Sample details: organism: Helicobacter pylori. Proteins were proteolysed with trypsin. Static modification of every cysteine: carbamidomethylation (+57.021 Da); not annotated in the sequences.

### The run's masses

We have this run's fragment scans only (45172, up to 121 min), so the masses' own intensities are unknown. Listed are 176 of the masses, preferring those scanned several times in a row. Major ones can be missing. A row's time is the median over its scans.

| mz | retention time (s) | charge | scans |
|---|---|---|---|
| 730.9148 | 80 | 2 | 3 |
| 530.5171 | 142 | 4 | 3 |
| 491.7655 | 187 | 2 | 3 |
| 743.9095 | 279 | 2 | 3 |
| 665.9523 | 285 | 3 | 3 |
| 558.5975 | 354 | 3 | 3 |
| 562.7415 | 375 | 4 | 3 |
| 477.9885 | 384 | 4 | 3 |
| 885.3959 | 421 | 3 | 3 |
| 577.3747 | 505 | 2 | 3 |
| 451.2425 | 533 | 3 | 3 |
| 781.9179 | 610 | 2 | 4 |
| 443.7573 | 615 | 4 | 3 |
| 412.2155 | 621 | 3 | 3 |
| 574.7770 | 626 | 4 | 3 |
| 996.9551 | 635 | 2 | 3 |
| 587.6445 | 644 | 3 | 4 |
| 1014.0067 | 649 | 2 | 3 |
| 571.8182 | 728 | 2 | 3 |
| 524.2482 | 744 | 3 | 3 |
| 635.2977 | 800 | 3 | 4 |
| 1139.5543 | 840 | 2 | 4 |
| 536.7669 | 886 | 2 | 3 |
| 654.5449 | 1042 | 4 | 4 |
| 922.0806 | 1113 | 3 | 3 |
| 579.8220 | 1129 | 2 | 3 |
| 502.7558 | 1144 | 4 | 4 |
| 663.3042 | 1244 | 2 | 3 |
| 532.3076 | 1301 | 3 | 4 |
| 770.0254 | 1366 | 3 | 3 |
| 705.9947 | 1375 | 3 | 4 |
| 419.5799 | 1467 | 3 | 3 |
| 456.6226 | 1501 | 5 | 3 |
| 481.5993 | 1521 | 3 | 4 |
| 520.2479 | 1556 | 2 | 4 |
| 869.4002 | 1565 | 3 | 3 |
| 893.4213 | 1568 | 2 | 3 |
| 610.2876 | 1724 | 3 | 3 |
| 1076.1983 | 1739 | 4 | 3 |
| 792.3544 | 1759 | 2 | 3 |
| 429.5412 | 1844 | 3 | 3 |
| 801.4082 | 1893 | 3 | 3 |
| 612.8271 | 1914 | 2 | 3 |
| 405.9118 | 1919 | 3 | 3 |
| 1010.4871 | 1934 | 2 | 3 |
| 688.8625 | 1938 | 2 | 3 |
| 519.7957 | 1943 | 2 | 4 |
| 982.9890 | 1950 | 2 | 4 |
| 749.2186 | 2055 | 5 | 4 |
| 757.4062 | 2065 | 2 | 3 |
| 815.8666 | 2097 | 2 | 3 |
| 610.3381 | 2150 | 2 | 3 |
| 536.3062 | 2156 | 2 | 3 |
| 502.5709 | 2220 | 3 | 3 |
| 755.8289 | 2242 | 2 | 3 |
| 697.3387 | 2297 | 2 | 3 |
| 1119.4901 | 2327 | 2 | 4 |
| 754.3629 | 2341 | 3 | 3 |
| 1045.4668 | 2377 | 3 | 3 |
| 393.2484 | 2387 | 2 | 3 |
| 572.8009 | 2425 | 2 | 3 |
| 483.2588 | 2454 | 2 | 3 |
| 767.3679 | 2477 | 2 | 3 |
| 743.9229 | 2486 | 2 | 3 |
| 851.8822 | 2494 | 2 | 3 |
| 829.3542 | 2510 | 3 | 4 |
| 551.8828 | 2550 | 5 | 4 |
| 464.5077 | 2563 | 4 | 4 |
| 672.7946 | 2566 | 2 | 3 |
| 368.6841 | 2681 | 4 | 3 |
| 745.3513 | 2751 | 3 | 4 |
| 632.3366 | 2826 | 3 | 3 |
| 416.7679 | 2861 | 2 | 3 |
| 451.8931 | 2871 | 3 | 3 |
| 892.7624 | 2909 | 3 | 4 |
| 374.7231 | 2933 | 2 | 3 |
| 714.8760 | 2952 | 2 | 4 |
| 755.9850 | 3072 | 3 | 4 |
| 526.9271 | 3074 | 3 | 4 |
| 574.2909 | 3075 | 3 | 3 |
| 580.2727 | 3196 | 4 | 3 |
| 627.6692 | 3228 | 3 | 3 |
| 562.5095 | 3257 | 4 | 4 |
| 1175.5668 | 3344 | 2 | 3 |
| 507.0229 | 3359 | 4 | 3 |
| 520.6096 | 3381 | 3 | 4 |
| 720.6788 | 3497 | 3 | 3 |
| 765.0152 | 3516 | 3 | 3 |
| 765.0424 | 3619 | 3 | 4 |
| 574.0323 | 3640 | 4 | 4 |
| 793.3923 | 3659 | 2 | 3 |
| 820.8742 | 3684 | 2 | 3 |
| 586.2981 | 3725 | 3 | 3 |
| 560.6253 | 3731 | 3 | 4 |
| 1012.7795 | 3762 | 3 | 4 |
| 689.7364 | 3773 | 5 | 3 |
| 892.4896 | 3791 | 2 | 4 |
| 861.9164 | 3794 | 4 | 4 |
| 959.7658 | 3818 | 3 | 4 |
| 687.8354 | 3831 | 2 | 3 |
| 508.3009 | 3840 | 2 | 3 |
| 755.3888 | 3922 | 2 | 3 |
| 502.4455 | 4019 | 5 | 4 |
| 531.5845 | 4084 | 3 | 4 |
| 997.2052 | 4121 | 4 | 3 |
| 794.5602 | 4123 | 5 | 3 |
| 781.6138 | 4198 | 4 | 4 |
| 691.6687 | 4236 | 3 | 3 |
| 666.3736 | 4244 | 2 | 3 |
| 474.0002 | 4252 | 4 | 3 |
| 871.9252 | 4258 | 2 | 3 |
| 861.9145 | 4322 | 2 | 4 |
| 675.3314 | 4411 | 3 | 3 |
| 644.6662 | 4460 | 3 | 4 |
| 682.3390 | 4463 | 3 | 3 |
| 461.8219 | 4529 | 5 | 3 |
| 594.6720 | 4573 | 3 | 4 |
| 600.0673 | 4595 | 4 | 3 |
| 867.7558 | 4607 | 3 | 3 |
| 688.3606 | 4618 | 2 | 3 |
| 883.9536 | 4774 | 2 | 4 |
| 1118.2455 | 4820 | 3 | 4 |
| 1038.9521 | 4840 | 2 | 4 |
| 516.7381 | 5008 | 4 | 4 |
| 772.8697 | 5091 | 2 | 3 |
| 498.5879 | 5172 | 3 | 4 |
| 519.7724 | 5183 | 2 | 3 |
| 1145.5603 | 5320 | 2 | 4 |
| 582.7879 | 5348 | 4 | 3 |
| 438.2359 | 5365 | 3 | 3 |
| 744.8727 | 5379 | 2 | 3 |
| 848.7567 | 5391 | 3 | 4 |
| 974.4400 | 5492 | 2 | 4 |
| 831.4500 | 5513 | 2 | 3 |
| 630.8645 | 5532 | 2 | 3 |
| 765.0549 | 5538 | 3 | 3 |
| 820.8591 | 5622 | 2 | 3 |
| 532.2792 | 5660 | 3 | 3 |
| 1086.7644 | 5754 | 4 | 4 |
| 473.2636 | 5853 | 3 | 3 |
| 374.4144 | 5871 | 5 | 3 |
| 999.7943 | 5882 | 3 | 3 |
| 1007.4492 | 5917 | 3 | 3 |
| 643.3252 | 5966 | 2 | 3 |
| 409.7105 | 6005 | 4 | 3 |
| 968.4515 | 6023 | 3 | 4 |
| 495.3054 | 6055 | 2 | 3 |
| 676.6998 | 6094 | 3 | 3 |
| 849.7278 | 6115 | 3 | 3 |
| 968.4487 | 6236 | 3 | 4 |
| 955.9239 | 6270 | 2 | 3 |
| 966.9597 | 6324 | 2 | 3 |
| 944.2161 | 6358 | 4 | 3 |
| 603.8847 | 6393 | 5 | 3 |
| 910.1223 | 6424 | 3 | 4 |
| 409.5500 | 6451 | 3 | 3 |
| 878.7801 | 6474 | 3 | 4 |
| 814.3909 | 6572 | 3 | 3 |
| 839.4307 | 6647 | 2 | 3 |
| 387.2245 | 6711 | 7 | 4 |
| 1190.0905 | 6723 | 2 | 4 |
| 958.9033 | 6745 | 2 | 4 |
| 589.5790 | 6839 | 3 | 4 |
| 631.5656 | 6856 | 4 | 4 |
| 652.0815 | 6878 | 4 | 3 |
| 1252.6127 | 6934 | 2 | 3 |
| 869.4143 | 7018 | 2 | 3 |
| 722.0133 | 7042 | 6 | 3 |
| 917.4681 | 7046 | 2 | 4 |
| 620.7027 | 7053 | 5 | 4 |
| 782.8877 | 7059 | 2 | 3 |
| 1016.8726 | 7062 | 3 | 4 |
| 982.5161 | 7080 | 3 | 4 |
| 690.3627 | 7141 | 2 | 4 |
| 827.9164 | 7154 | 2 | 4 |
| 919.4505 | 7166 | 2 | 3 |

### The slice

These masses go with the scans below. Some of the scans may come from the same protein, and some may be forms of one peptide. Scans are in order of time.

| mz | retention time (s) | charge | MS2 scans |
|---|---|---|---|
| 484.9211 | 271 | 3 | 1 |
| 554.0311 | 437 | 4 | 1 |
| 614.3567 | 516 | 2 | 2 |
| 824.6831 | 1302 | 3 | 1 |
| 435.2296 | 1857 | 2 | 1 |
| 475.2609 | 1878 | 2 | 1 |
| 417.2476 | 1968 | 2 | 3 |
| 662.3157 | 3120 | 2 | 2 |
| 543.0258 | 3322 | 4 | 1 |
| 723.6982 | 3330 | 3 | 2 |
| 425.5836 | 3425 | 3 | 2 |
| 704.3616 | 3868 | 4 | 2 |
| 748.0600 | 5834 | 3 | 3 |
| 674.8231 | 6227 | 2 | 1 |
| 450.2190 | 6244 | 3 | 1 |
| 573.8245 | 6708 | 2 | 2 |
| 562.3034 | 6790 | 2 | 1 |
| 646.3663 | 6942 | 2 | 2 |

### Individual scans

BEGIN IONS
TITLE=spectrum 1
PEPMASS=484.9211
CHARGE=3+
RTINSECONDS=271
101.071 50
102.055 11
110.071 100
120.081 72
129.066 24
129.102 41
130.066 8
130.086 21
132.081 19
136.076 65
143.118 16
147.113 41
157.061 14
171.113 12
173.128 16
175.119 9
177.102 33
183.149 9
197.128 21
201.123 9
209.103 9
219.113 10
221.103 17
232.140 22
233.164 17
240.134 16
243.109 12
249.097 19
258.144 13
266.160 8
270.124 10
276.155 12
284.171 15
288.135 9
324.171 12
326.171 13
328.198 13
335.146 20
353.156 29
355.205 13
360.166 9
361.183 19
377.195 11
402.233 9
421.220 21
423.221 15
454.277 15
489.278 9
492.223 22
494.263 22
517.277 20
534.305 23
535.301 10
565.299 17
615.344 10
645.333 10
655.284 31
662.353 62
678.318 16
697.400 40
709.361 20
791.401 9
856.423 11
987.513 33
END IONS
Top candidate: LSQHPLDPAAFEK (confident, 98%)
Source protein: AMIN domain-containing protein (HG562_00730, A0AAE7TS51)
Assignments:
110.071 H immonium
120.081 F immonium
662.353 y6
101.071 Q immonium
129.102 y1-H2O
147.113 y1
987.513 y9
353.156 internal-SQH
494.263 y4
130.086 y1-NH3
335.146 internal-SQH-H2O
565.299 y5
173.128 a2
240.134 internal-PAA
423.221 y3
326.171 internal-PLD
258.144 y2-H2O
276.155 y2
102.055 E immonium
645.333 y6-NH3
791.401 b7
201.123 b2
130.066 y2-NH3²⁺

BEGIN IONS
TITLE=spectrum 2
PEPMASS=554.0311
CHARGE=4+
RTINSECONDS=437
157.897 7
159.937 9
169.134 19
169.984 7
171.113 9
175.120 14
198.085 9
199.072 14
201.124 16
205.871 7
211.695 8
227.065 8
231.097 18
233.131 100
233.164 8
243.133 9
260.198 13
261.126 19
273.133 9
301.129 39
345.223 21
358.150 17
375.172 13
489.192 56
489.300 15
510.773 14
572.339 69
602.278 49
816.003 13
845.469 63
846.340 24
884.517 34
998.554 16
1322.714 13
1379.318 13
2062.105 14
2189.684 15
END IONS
Top candidate: HYGMLEDIQQNPSKPTNLK (likely, 70%); HYGMLEDIQQNPSKPTNIK (unlikely, 30%)
The I/L forms fit the peaks equally well.
Source protein: 50S ribosomal protein L22 (HK440_03265, A0AAE7DU84)
Assignments, assuming the first:
572.339 y5
489.192 b4
602.278 b5
301.129 b2
884.517 y8
846.340 b7
358.150 b3
998.554 y9
260.198 y2
243.133 internal-LE
273.133 a2

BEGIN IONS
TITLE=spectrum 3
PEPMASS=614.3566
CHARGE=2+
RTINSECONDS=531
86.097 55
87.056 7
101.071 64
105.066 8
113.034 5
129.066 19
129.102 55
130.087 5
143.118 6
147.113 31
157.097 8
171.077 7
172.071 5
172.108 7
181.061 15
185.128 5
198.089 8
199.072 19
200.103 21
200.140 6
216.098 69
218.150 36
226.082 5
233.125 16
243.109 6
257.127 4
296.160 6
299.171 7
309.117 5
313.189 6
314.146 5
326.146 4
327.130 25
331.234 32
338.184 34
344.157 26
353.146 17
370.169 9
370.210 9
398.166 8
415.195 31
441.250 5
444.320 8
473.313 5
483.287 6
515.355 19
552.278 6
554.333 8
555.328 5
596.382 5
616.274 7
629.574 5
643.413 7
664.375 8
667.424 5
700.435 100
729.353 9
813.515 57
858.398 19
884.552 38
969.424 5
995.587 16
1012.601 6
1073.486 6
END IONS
Top candidate: TNQALGQALLAK (possible, 50%); TNQALGQAILAK (possible, 50%)
The I/L forms fit the peaks equally well.
Source protein: Tryptophan synthase beta chain (trpB, P56142)
Assignments, assuming the first:
700.435 y7
216.098 b2
101.071 Q immonium
813.515 y8
129.102 y1-H2O
86.097 L/I immonium
884.552 y9
218.150 y2
331.234 y3
147.113 y1
415.195 b4
344.157 b3
327.130 b3-NH3
200.103 internal-QA
515.355 y5
199.072 b2-NH3
995.587 y10-NH3
370.210 internal-QALG
198.089 b2-H2O
444.320 y4
398.166 b4-NH3
172.108 internal-QA-CO
87.056 N immonium
643.413 y6
299.171 internal-LGQ
200.140 y2-H2O
313.189 internal-QAL
243.109 internal-NQ
314.146 internal-NQA
185.128 internal-AL
130.087 y1-NH3
257.127 internal-GQA
326.146 b3-H2O
Looks chimeric with: GVSQEIYDYR/2 at m/z 615.29, with b2 157.097, y2 338.184, y4 616.274, y5 729.353, y6 858.398, y8 1073.486

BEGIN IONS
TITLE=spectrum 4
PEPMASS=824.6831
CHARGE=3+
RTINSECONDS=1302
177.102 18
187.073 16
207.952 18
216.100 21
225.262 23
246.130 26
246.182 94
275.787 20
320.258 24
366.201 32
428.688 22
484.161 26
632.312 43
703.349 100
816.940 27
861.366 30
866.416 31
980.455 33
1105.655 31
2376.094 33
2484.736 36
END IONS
Top candidate: unknown

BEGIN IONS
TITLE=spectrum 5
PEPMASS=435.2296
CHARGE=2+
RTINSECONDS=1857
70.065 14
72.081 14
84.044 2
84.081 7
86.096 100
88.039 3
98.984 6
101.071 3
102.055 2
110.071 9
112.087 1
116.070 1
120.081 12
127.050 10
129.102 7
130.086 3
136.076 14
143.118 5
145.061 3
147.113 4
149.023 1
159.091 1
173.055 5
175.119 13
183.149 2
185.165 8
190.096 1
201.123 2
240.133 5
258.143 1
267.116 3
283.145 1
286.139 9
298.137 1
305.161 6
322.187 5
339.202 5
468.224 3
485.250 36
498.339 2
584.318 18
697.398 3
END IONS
Top candidate: GDLVYFR (confident, 99%)
Source protein: Plasminogen-binding protein PgbA (pgbA, Q9ZLW8)
Assignments:
86.096 L/I immonium
485.250 y3
584.318 y4
72.081 V immonium
136.076 Y immonium
175.119 y1
120.081 F immonium
286.139 b3
305.161 y2-NH3
322.187 y2
173.055 b2
697.398 y5
145.061 a2
88.039 D immonium
468.224 y3-NH3
258.143 a3
112.087 R-NH3 immonium

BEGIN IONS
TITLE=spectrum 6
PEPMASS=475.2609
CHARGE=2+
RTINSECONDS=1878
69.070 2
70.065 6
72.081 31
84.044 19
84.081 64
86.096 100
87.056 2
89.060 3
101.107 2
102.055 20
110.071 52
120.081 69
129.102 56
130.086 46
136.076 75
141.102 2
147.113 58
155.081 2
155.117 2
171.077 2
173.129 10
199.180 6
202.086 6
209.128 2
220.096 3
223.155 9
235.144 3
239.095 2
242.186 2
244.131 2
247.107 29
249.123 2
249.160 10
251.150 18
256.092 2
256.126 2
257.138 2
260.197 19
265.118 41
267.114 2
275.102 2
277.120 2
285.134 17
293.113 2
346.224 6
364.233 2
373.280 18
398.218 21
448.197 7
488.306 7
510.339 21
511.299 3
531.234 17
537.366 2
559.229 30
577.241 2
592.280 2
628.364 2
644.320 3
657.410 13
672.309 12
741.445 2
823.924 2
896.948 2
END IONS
Top candidate: EYFHLLK (confident, 98%)
Source protein: a variant or close relative of Tryptophan synthase beta chain (trpB, P56142)
Assignments:
86.096 L/I immonium
136.076 Y immonium
120.081 F immonium
84.081 K-NH3 immonium
147.113 y1
129.102 y1-H2O
110.071 H immonium
130.086 y1-NH3
265.118 a2
559.229 b4-H2O
510.339 y4
398.218 internal-FHL
102.055 a1
84.044 E-H2O immonium
260.197 y2
251.150 internal-HL
373.280 y3
285.134 internal-FH
657.410 y5
672.309 b5-H2O
223.155 internal-HL-CO
448.197 internal-YFH
511.299 internal-FHLL
242.186 y2-H2O
364.233 internal-HLL
257.138 internal-FH-CO
293.113 b2
101.107 K immonium
577.241 b4
275.102 b2-H2O

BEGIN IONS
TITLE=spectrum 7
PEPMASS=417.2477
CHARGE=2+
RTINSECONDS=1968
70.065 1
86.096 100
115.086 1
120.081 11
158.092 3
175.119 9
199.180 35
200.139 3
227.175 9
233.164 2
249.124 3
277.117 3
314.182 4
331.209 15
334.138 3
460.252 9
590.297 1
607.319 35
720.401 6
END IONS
Top candidate: LLEGVFR (possible, 55%); other (possible, 45%)
Source protein: a variant or close relative of 50S ribosomal protein L22 (HK440_03265, A0AAE7DU84), if the peptide is right
Assignments:
86.096 L/I immonium
199.180 a2
607.319 y5
120.081 F immonium
227.175 b2
175.119 y1
720.401 y6
158.092 y1-NH3
590.297 y5-NH3

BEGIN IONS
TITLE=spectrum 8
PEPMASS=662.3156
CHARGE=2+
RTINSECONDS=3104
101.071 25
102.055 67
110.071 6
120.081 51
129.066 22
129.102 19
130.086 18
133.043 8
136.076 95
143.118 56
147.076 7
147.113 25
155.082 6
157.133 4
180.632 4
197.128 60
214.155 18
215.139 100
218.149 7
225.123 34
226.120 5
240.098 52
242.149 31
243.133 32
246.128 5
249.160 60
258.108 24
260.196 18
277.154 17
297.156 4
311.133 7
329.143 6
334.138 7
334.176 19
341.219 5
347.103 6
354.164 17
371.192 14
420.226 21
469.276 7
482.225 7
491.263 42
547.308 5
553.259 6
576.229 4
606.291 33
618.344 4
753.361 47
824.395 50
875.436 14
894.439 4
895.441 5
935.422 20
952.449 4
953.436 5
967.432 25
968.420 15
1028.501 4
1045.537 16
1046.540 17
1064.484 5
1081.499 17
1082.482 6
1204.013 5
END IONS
Top candidate: ELEQAFDACLK (confident, 99%)
Source protein: Tryptophan synthase beta chain (trpB, P56142)
Assignments:
215.139 a2
102.055 a1
240.098 internal-EQ-H2O
120.081 F immonium
824.395 y7
753.361 y6
491.263 y4
225.123 b2-H2O
606.291 y5
243.133 b2
147.113 y1
101.071 Q immonium
258.108 internal-EQ
420.226 y3
935.422 y8-NH3
129.102 y1-H2O
260.196 y2
130.086 y1-NH3
1081.499 y9
354.164 b3-H2O
371.192 internal-LEQ
133.043 C(cam) immonium
334.138 internal-AFD
311.133 internal-EQA-H2O
482.225 b4-H2O
553.259 b5-H2O
347.103 internal-DAC
329.143 internal-EQA
1064.484 y9-NH3
952.449 y8

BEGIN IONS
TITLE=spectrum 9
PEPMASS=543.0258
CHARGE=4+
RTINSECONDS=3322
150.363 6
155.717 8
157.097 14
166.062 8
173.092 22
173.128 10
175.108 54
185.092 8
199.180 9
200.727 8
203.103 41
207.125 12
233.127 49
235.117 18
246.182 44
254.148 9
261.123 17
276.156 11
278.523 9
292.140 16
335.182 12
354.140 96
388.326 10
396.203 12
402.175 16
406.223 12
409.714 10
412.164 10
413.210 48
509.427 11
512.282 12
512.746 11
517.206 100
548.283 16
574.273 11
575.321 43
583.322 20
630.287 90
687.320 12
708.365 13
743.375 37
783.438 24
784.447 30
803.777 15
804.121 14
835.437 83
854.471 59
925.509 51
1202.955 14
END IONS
Top candidate: DTHYLLGTAAGPHPYPTMVK (probable, 90%)
Source protein: Tryptophan synthase beta chain (trpB, P56142)
Assignments:
517.206 b4
354.140 b3
630.287 b5
835.437 y7
246.182 y2
575.321 y5
743.375 b6
402.175 internal-THY
292.140 internal-GPH
409.714 y7-NH3²⁺

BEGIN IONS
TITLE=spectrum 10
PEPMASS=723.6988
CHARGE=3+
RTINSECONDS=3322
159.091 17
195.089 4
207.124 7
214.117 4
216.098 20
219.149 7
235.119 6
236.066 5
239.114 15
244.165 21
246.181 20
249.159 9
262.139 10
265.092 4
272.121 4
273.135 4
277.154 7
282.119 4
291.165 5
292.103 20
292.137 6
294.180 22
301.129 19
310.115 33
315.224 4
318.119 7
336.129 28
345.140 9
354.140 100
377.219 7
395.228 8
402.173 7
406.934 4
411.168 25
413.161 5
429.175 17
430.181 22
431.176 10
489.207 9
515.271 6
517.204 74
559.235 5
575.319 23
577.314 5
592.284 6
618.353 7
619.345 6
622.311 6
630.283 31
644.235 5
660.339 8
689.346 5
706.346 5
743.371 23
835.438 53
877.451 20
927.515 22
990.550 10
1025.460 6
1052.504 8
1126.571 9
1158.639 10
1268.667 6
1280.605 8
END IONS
The same neutral mass as scan 9, in a different charge state and at about the same time. The peaks in common include scan 9's b3, b4, b5, b6, y2, y5 and y7.
Top candidate: DTHYLLGTAAGPHPYPTMVK (confident, 99%)
Source protein: Tryptophan synthase beta chain (trpB, P56142)
Assignments:
354.140 b3
517.204 b4
835.438 y7
630.283 b5
336.129 b3-H2O
575.319 y5
743.371 b6
246.181 y2
301.129 internal-HY
239.114 internal-TH
489.207 a4
249.159 internal-YL-CO
1126.571 y10
377.219 y3
207.124 internal-PH-CO
277.154 internal-YL
402.173 internal-THY
592.284 internal-PHPYP
235.119 internal-PH
273.135 internal-HY-CO

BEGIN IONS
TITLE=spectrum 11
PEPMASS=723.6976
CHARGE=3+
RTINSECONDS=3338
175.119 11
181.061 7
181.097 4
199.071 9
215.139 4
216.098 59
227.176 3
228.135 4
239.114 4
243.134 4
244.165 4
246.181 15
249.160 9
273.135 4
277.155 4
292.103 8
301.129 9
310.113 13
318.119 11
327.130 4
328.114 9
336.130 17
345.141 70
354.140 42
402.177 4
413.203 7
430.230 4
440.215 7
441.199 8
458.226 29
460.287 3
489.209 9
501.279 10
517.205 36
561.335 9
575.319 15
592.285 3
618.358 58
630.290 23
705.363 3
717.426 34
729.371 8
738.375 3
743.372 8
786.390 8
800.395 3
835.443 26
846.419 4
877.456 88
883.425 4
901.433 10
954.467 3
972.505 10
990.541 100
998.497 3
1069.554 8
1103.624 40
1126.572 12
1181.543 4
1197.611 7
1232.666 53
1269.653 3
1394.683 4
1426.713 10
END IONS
Same neutral mass as scan 9, in a different charge state and at about the same time. Recurring here: that scan's b3, b4, b5, b6, y2, y5 and y7.
Top candidate: DTHYLLGTAAGPHPYPTMVK (confident, 99%)
Source protein: Tryptophan synthase beta chain (trpB, P56142)
Assignments:
354.140 b3
517.205 b4
835.443 y7
630.290 b5
336.130 b3-H2O
246.181 y2
575.319 y5
1126.572 y10
972.505 y8
1426.713 y14
901.433 b8
489.209 a4
199.071 b2-H2O
1069.554 y9
743.372 b6
1197.611 b12
846.419 b16²⁺
883.425 b8-H2O
402.177 internal-THY
738.375 y6
592.285 internal-PHPYP
800.395 b7
954.467 b9-H2O

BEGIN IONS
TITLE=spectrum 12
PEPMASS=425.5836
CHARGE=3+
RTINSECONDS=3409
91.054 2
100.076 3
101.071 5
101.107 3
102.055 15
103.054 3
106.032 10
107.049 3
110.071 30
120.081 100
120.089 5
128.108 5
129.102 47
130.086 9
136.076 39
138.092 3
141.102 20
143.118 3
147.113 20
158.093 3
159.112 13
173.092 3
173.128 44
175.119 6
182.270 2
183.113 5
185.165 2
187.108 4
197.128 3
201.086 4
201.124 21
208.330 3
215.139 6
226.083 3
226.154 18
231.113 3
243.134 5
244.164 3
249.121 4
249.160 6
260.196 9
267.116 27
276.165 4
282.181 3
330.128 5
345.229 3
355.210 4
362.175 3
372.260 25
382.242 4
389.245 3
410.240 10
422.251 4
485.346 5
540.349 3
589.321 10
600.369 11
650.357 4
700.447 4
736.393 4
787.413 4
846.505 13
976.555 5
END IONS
Top candidate: VSIEFVDLPKK (confident, 99%)
Source protein: Plasminogen-binding protein PgbA (pgbA, Q9ZLW8)
Assignments:
120.081 F immonium
129.102 y1-H2O
372.260 y3
147.113 y1
102.055 E immonium
159.112 a2
846.505 y7
600.369 y5
130.086 y1-NH3
485.346 y4
187.108 b2
101.107 K immonium
282.181 b3-H2O

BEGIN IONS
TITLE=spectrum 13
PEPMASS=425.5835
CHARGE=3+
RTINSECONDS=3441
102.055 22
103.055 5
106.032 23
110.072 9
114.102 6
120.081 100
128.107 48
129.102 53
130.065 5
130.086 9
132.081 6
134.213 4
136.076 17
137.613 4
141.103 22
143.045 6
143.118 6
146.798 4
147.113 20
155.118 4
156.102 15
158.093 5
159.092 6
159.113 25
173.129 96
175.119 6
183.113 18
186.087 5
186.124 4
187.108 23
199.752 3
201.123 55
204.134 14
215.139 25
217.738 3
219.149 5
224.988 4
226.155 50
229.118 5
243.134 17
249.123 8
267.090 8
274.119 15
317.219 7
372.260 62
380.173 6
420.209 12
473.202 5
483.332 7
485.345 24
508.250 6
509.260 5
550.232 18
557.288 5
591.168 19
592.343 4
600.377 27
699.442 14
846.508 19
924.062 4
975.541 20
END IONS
Same precursor as scan 12. Recurring here: that scan's b2, y1, y3, y4, y5 and y7.
Top candidate: VSIEFVDLPKK (confident, 99%)
Source protein: Plasminogen-binding protein PgbA (pgbA, Q9ZLW8)
Assignments:
120.081 F immonium
372.260 y3
129.102 y1-H2O
600.377 y5
159.113 a2
485.345 y4
187.108 b2
102.055 E immonium
147.113 y1
846.508 y7
699.442 y6
130.086 y1-NH3

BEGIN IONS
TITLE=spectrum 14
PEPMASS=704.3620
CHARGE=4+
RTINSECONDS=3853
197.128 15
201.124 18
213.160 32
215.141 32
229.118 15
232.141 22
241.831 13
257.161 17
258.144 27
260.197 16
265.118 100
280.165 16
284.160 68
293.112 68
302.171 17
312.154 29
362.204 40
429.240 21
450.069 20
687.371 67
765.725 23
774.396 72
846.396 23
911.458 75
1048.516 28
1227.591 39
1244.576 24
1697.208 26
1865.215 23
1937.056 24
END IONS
Top candidate: unassigned

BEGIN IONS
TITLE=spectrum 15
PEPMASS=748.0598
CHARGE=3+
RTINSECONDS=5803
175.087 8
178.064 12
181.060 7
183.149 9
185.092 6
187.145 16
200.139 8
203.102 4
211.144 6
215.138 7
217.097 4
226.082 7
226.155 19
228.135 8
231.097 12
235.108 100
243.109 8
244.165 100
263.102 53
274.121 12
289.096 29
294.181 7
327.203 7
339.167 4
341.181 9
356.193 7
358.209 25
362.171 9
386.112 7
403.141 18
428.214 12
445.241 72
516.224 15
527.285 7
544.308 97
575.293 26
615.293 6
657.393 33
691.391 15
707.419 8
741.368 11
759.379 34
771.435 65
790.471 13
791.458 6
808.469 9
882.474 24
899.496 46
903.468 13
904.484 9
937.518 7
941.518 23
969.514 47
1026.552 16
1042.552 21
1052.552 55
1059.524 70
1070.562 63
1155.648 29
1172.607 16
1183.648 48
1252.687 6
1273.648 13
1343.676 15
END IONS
Top candidate: DFVGRPSPLTLCQNIVSNPK (confident, 99%)
Source protein: Tryptophan synthase beta chain (trpB, P56142)
Assignments:
235.108 a2
244.165 y2
544.308 y5
445.241 y4
1059.524 y9
771.435 y7
1070.562 b10
1052.552 b10-H2O
263.102 b2
1183.648 b11
969.514 b9
899.496 y8
759.379 b7
657.393 y6
1155.648 a11
289.096 internal-CQ
575.293 b5
358.209 y3
882.474 y8-NH3
941.518 a9
226.155 y2-H2O
403.141 internal-CQN
1172.607 y10
187.145 internal-LT-CO
1343.676 b12
516.224 internal-LCQN
1273.648 y11
274.121 internal-LC
428.214 y4-NH3
741.368 b7-H2O
362.171 b3
183.149 internal-PL-CO
341.181 y3-NH3
243.109 internal-QN
200.139 internal-NI-CO
228.135 internal-NI
527.285 y5-NH3
215.138 internal-LT
327.203 internal-NIV
356.193 internal-QNI
211.144 internal-PL
185.092 internal-PS

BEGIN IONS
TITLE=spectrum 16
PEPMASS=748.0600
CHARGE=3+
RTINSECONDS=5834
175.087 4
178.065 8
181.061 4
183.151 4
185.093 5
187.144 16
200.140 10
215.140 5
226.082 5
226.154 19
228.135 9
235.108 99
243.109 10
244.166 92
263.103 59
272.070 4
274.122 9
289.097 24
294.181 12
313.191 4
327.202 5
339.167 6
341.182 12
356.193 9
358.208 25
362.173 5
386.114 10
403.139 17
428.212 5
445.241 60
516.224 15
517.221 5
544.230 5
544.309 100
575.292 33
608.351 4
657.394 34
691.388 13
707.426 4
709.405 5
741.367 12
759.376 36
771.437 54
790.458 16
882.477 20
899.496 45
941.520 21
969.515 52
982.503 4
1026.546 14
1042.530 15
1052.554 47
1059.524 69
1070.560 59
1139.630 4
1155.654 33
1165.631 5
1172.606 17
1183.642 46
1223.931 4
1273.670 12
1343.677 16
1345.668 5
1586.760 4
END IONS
Same precursor as scan 15. Recurring here: scan 15's y3, y4, y5, y6, y7, y8, y9 and y10.
Top candidate: DFVGRPSPLTLCQNIVSNPK (confident, 99%)
Source protein: Tryptophan synthase beta chain (trpB, P56142)
Assignments:
544.309 y5
235.108 a2
244.166 y2
1059.524 y9
445.241 y4
1070.560 b10
263.103 b2
771.437 y7
969.515 b9
1052.554 b10-H2O
1183.642 b11
899.496 y8
759.376 b7
657.394 y6
575.292 b5
1155.654 a11
358.208 y3
289.097 internal-CQ
941.520 a9
226.154 y2-H2O
1172.606 y10
403.139 internal-CQN
1343.677 b12
187.144 internal-LT-CO
516.224 internal-LCQN
741.367 b7-H2O
341.182 y3-NH3
243.109 internal-QN
200.140 internal-NI-CO
274.122 internal-LC
228.135 internal-NI
356.193 internal-QNI
428.212 y4-NH3
215.140 internal-LT
362.173 b3
327.202 internal-NIV
1165.631 b11-H2O
185.093 internal-PS

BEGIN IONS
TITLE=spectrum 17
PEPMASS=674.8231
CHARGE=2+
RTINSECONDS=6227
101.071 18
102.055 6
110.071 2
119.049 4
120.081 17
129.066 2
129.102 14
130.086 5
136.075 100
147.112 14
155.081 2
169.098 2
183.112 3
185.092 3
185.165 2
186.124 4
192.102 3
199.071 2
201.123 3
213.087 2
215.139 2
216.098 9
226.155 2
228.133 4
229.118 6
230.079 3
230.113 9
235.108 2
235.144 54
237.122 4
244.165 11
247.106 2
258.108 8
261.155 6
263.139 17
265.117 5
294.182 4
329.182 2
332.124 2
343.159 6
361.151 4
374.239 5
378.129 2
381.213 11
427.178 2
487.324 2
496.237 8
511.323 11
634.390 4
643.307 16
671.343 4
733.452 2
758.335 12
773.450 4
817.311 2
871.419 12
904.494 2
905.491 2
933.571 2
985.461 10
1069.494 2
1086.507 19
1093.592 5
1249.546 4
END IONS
Top candidate: VYTNLDFDSFK (confident, 99%)
Source protein: Sodium:calcium antiporter (BB406_05455, A0AAE5NY92)
Assignments:
136.075 Y immonium
235.144 a2
1086.507 y9
263.139 b2
120.081 F immonium
643.307 y5
147.112 y1
129.102 y1-H2O
758.335 y6
871.419 y7
381.213 y3
985.461 y8
216.098 internal-TN
496.237 y4
130.086 y1-NH3
265.117 internal-YT
228.133 internal-NL
294.182 y2
237.122 internal-YT-CO
329.182 internal-TNL
378.129 internal-DFD
247.106 internal-YT-H2O
235.108 internal-SF
Looks chimeric with: LDNVMYVPGLPK/2 at m/z 673.36, with b2 229.118, y2 244.165, b3 343.159, y5 511.323, y7 773.450, y8 904.494

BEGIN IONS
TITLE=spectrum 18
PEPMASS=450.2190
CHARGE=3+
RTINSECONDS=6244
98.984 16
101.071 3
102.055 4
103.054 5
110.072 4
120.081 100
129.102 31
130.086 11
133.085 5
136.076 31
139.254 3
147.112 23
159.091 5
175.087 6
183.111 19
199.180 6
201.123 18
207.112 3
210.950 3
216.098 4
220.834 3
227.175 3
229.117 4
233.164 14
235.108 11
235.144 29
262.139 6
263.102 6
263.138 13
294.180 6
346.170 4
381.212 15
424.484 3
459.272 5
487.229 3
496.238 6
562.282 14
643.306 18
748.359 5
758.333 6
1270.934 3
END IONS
Same neutral mass as scan 17, in a different charge state and at about the same time. Shared peaks include scan 17's b2, y1, y2, y3, y4, y5 and y6.
Top candidate: VYTNLDFDSFK (confident, 99%)
Source protein: Sodium:calcium antiporter (BB406_05455, A0AAE5NY92)
Assignments:
120.081 F immonium
136.076 Y immonium
129.102 y1-H2O
235.144 a2
147.112 y1
201.123 internal-LD-CO
643.306 y5
381.212 y3
263.138 b2
130.086 y1-NH3
235.108 internal-SF
758.333 y6
496.238 y4
263.102 internal-DF
294.180 y2
229.117 internal-LD
216.098 internal-TN
207.112 internal-SF-CO

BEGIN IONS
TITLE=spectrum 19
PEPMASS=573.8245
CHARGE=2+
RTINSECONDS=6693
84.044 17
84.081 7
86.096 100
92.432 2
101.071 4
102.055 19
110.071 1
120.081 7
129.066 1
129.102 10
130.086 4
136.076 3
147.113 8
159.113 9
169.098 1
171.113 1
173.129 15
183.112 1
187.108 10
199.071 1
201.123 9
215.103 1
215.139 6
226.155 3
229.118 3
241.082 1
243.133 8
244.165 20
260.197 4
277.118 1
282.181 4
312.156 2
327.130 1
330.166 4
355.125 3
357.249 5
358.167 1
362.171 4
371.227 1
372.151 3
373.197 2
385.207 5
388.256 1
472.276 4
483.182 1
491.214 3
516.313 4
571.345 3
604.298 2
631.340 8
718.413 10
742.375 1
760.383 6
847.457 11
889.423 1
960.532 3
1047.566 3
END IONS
Against scan 13, this peptide measures about 128.09 Da lighter. Recurring here: scan 13's b2 and y1. Shifted by that mass: scan 13's y3 to 244.165 (y2 here), y4 to 357.249 (y3 here), y5 to 472.276 (y4 here), y6 to 571.345 (y5 here), y7 to 718.413 (y6 here).
Top candidate: VSIEFVDLPK (confident, 99%)
Source protein: Plasminogen-binding protein PgbA (pgbA, Q9ZLW8)
Assignments:
86.096 L/I immonium
244.165 y2
102.055 E immonium
84.044 E-H2O immonium
173.129 internal-SI-CO
847.457 y7
187.108 b2
129.102 y1-H2O
718.413 y6
159.113 a2
201.123 internal-SI
147.113 y1
243.133 internal-IE
84.081 K-NH3 immonium
120.081 F immonium
215.139 internal-IE-CO
357.249 y3
282.181 b3-H2O
472.276 y4
362.171 internal-FVD
330.166 internal-SIE
130.086 y1-NH3
1047.566 y9
571.345 y5
229.118 internal-DL
960.532 y8
226.155 y2-H2O
491.214 internal-EFVD
312.156 internal-SIE-H2O
183.112 internal-SI-H2O
277.118 internal-EF
169.098 b2-H2O
215.103 internal-VD
Looks chimeric with: LGVDIESLEEDGAQIK/3 at m/z 572.63, with b2 171.113, y2 260.197, b4 385.207, y3 388.256, y5 516.313, y6 631.340, y7 760.383, y8 889.423

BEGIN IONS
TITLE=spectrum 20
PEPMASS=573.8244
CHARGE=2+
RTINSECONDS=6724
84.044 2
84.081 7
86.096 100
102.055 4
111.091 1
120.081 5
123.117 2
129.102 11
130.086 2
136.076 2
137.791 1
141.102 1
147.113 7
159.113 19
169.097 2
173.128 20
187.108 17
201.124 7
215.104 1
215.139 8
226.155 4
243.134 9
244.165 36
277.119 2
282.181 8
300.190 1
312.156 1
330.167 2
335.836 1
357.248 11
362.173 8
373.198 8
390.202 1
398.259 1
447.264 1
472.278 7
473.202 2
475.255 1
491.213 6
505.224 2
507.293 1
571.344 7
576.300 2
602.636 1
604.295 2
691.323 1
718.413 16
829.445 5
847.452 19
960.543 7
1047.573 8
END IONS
Same precursor as scan 19. The peaks in common include that scan's y2, y3, y4, y5, y6, y7, y8 and y9.
Top candidate: VSIEFVDLPK (confident, 99%)
Source protein: Plasminogen-binding protein PgbA (pgbA, Q9ZLW8)
Assignments:
86.096 L/I immonium
244.165 y2
173.128 internal-SI-CO
847.452 y7
159.113 a2
187.108 b2
718.413 y6
357.248 y3
129.102 y1-H2O
243.134 internal-IE
362.173 internal-FVD
1047.573 y9
215.139 internal-IE-CO
282.181 b3-H2O
147.113 y1
960.543 y8
472.278 y4
571.344 y5
201.124 internal-SI
84.081 K-NH3 immonium
491.213 internal-EFVD
120.081 F immonium
829.445 y7-H2O
226.155 y2-H2O
102.055 E immonium
130.086 y1-NH3
330.167 internal-SIE
169.097 b2-H2O
277.119 internal-EF
84.044 E-H2O immonium
576.300 b5
312.156 internal-SIE-H2O
215.104 internal-VD
390.202 internal-IEF
300.190 b3
475.255 internal-FVDL

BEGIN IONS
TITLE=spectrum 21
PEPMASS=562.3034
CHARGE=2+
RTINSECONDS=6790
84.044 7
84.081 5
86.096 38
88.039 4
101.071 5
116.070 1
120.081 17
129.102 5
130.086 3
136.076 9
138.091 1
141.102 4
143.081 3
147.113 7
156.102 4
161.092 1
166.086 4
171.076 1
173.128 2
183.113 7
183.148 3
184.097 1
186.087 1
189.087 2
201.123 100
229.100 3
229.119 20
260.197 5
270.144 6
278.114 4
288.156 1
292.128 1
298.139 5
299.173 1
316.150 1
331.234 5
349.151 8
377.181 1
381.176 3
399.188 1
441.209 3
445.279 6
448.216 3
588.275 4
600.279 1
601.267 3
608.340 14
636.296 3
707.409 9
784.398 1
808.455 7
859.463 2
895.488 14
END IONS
Top candidate: DLSTVYNALK (confident, 99%)
Source protein: Tryptophan synthase beta chain (trpB, P56142)
Assignments:
201.123 a2
86.096 L/I immonium
229.119 b2
608.340 y5
895.488 y8
136.076 Y immonium
707.409 y6
349.151 internal-YNA
808.455 y7
147.113 y1
445.279 y4
129.102 y1-H2O
331.234 y3
260.197 y2
298.139 b3-H2O
84.081 K-NH3 immonium
278.114 internal-YN
88.039 a1
130.086 y1-NH3
448.216 internal-VYNA
189.087 internal-ST
171.076 internal-ST-H2O
377.181 internal-VYN
316.150 b3
299.173 internal-NAL
399.188 b4-H2O
288.156 a3
186.087 internal-NA
161.092 internal-ST-CO

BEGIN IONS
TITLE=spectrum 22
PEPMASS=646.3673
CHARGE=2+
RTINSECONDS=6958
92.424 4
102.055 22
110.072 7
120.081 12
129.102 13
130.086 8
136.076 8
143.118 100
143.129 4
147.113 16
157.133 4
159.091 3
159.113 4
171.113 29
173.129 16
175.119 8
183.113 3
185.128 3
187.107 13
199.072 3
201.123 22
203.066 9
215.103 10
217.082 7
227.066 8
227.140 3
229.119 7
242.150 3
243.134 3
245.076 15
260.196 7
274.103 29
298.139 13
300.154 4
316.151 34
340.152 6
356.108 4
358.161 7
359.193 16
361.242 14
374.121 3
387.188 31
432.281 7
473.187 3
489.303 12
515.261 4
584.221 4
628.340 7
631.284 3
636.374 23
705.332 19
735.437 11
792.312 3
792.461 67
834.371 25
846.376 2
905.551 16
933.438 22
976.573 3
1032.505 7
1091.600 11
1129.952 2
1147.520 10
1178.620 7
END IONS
Top candidate: ISDAIGVFGATLK (confident, 99%)
Source protein: L-lactate permease (BB432_06610, A0AAX0RJG7)
Assignments:
143.118 internal-IG-CO
792.461 y8
316.151 b3
387.188 b4
274.103 internal-SDA
171.113 internal-IG
636.374 y6
201.123 b2
359.193 a4
173.129 a2
147.113 y1
905.551 y9
361.242 y3
129.102 y1-H2O
298.139 b3-H2O
120.081 F immonium
489.303 y5
735.437 y7
1091.600 y11
203.066 internal-SD
130.086 y1-NH3
432.281 y4
260.196 y2
157.133 internal-AI-CO
300.154 internal-DAI
976.573 y10
183.113 b2-H2O
185.128 internal-AI
242.150 internal-AIG

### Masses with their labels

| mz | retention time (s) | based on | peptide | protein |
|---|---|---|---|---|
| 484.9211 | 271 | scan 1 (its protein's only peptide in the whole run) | LSQHPLDPAAFEK | AMIN domain-containing protein (A0AAE7TS51) (rests on one peptide) |
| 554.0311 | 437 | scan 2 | HYGMLEDIQQNPSKPTNLK (I or L uncertain) | 50S ribosomal protein L22 (A0AAE7DU84) |
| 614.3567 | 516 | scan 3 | TNQALGQALLAK (I or L uncertain) | trpB |
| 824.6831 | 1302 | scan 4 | unassigned | - |
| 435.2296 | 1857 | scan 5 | GDLVYFR | pgbA |
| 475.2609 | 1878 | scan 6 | EYFHLLK | a variant or close relative of trpB |
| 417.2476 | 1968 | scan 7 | LLEGVFR (uncertain) | a variant or close relative of 50S ribosomal protein L22 (A0AAE7DU84), if the peptide is right |
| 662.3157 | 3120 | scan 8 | ELEQAFDACLK | trpB |
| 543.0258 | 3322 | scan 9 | DTHYLLGTAAGPHPYPTMVK | trpB |
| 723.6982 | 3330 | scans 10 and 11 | DTHYLLGTAAGPHPYPTMVK | trpB |
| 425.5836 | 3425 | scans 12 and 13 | VSIEFVDLPKK | pgbA |
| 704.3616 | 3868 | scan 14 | unassigned | - |
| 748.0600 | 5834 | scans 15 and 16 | DFVGRPSPLTLCQNIVSNPK | trpB |
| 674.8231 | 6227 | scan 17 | VYTNLDFDSFK | Sodium:calcium antiporter (A0AAE5NY92) |
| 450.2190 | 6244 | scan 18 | VYTNLDFDSFK | Sodium:calcium antiporter (A0AAE5NY92) |
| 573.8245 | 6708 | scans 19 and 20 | VSIEFVDLPK | pgbA |
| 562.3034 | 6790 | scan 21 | DLSTVYNALK | trpB |
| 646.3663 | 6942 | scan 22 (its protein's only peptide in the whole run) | ISDAIGVFGATLK | L-lactate permease (A0AAX0RJG7) (rests on one peptide) |

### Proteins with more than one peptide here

- Scans 3, 6, 8, 9, 10, 11, 15, 16 and 21: 6 peptides of Tryptophan synthase beta chain (trpB, P56142) or of its close relatives.
- Scans 5, 12, 13, 19 and 20: 3 peptides of Plasminogen-binding protein PgbA (pgbA, Q9ZLW8). These scans cover residues 27-37 and 103-109 of its 450 residues.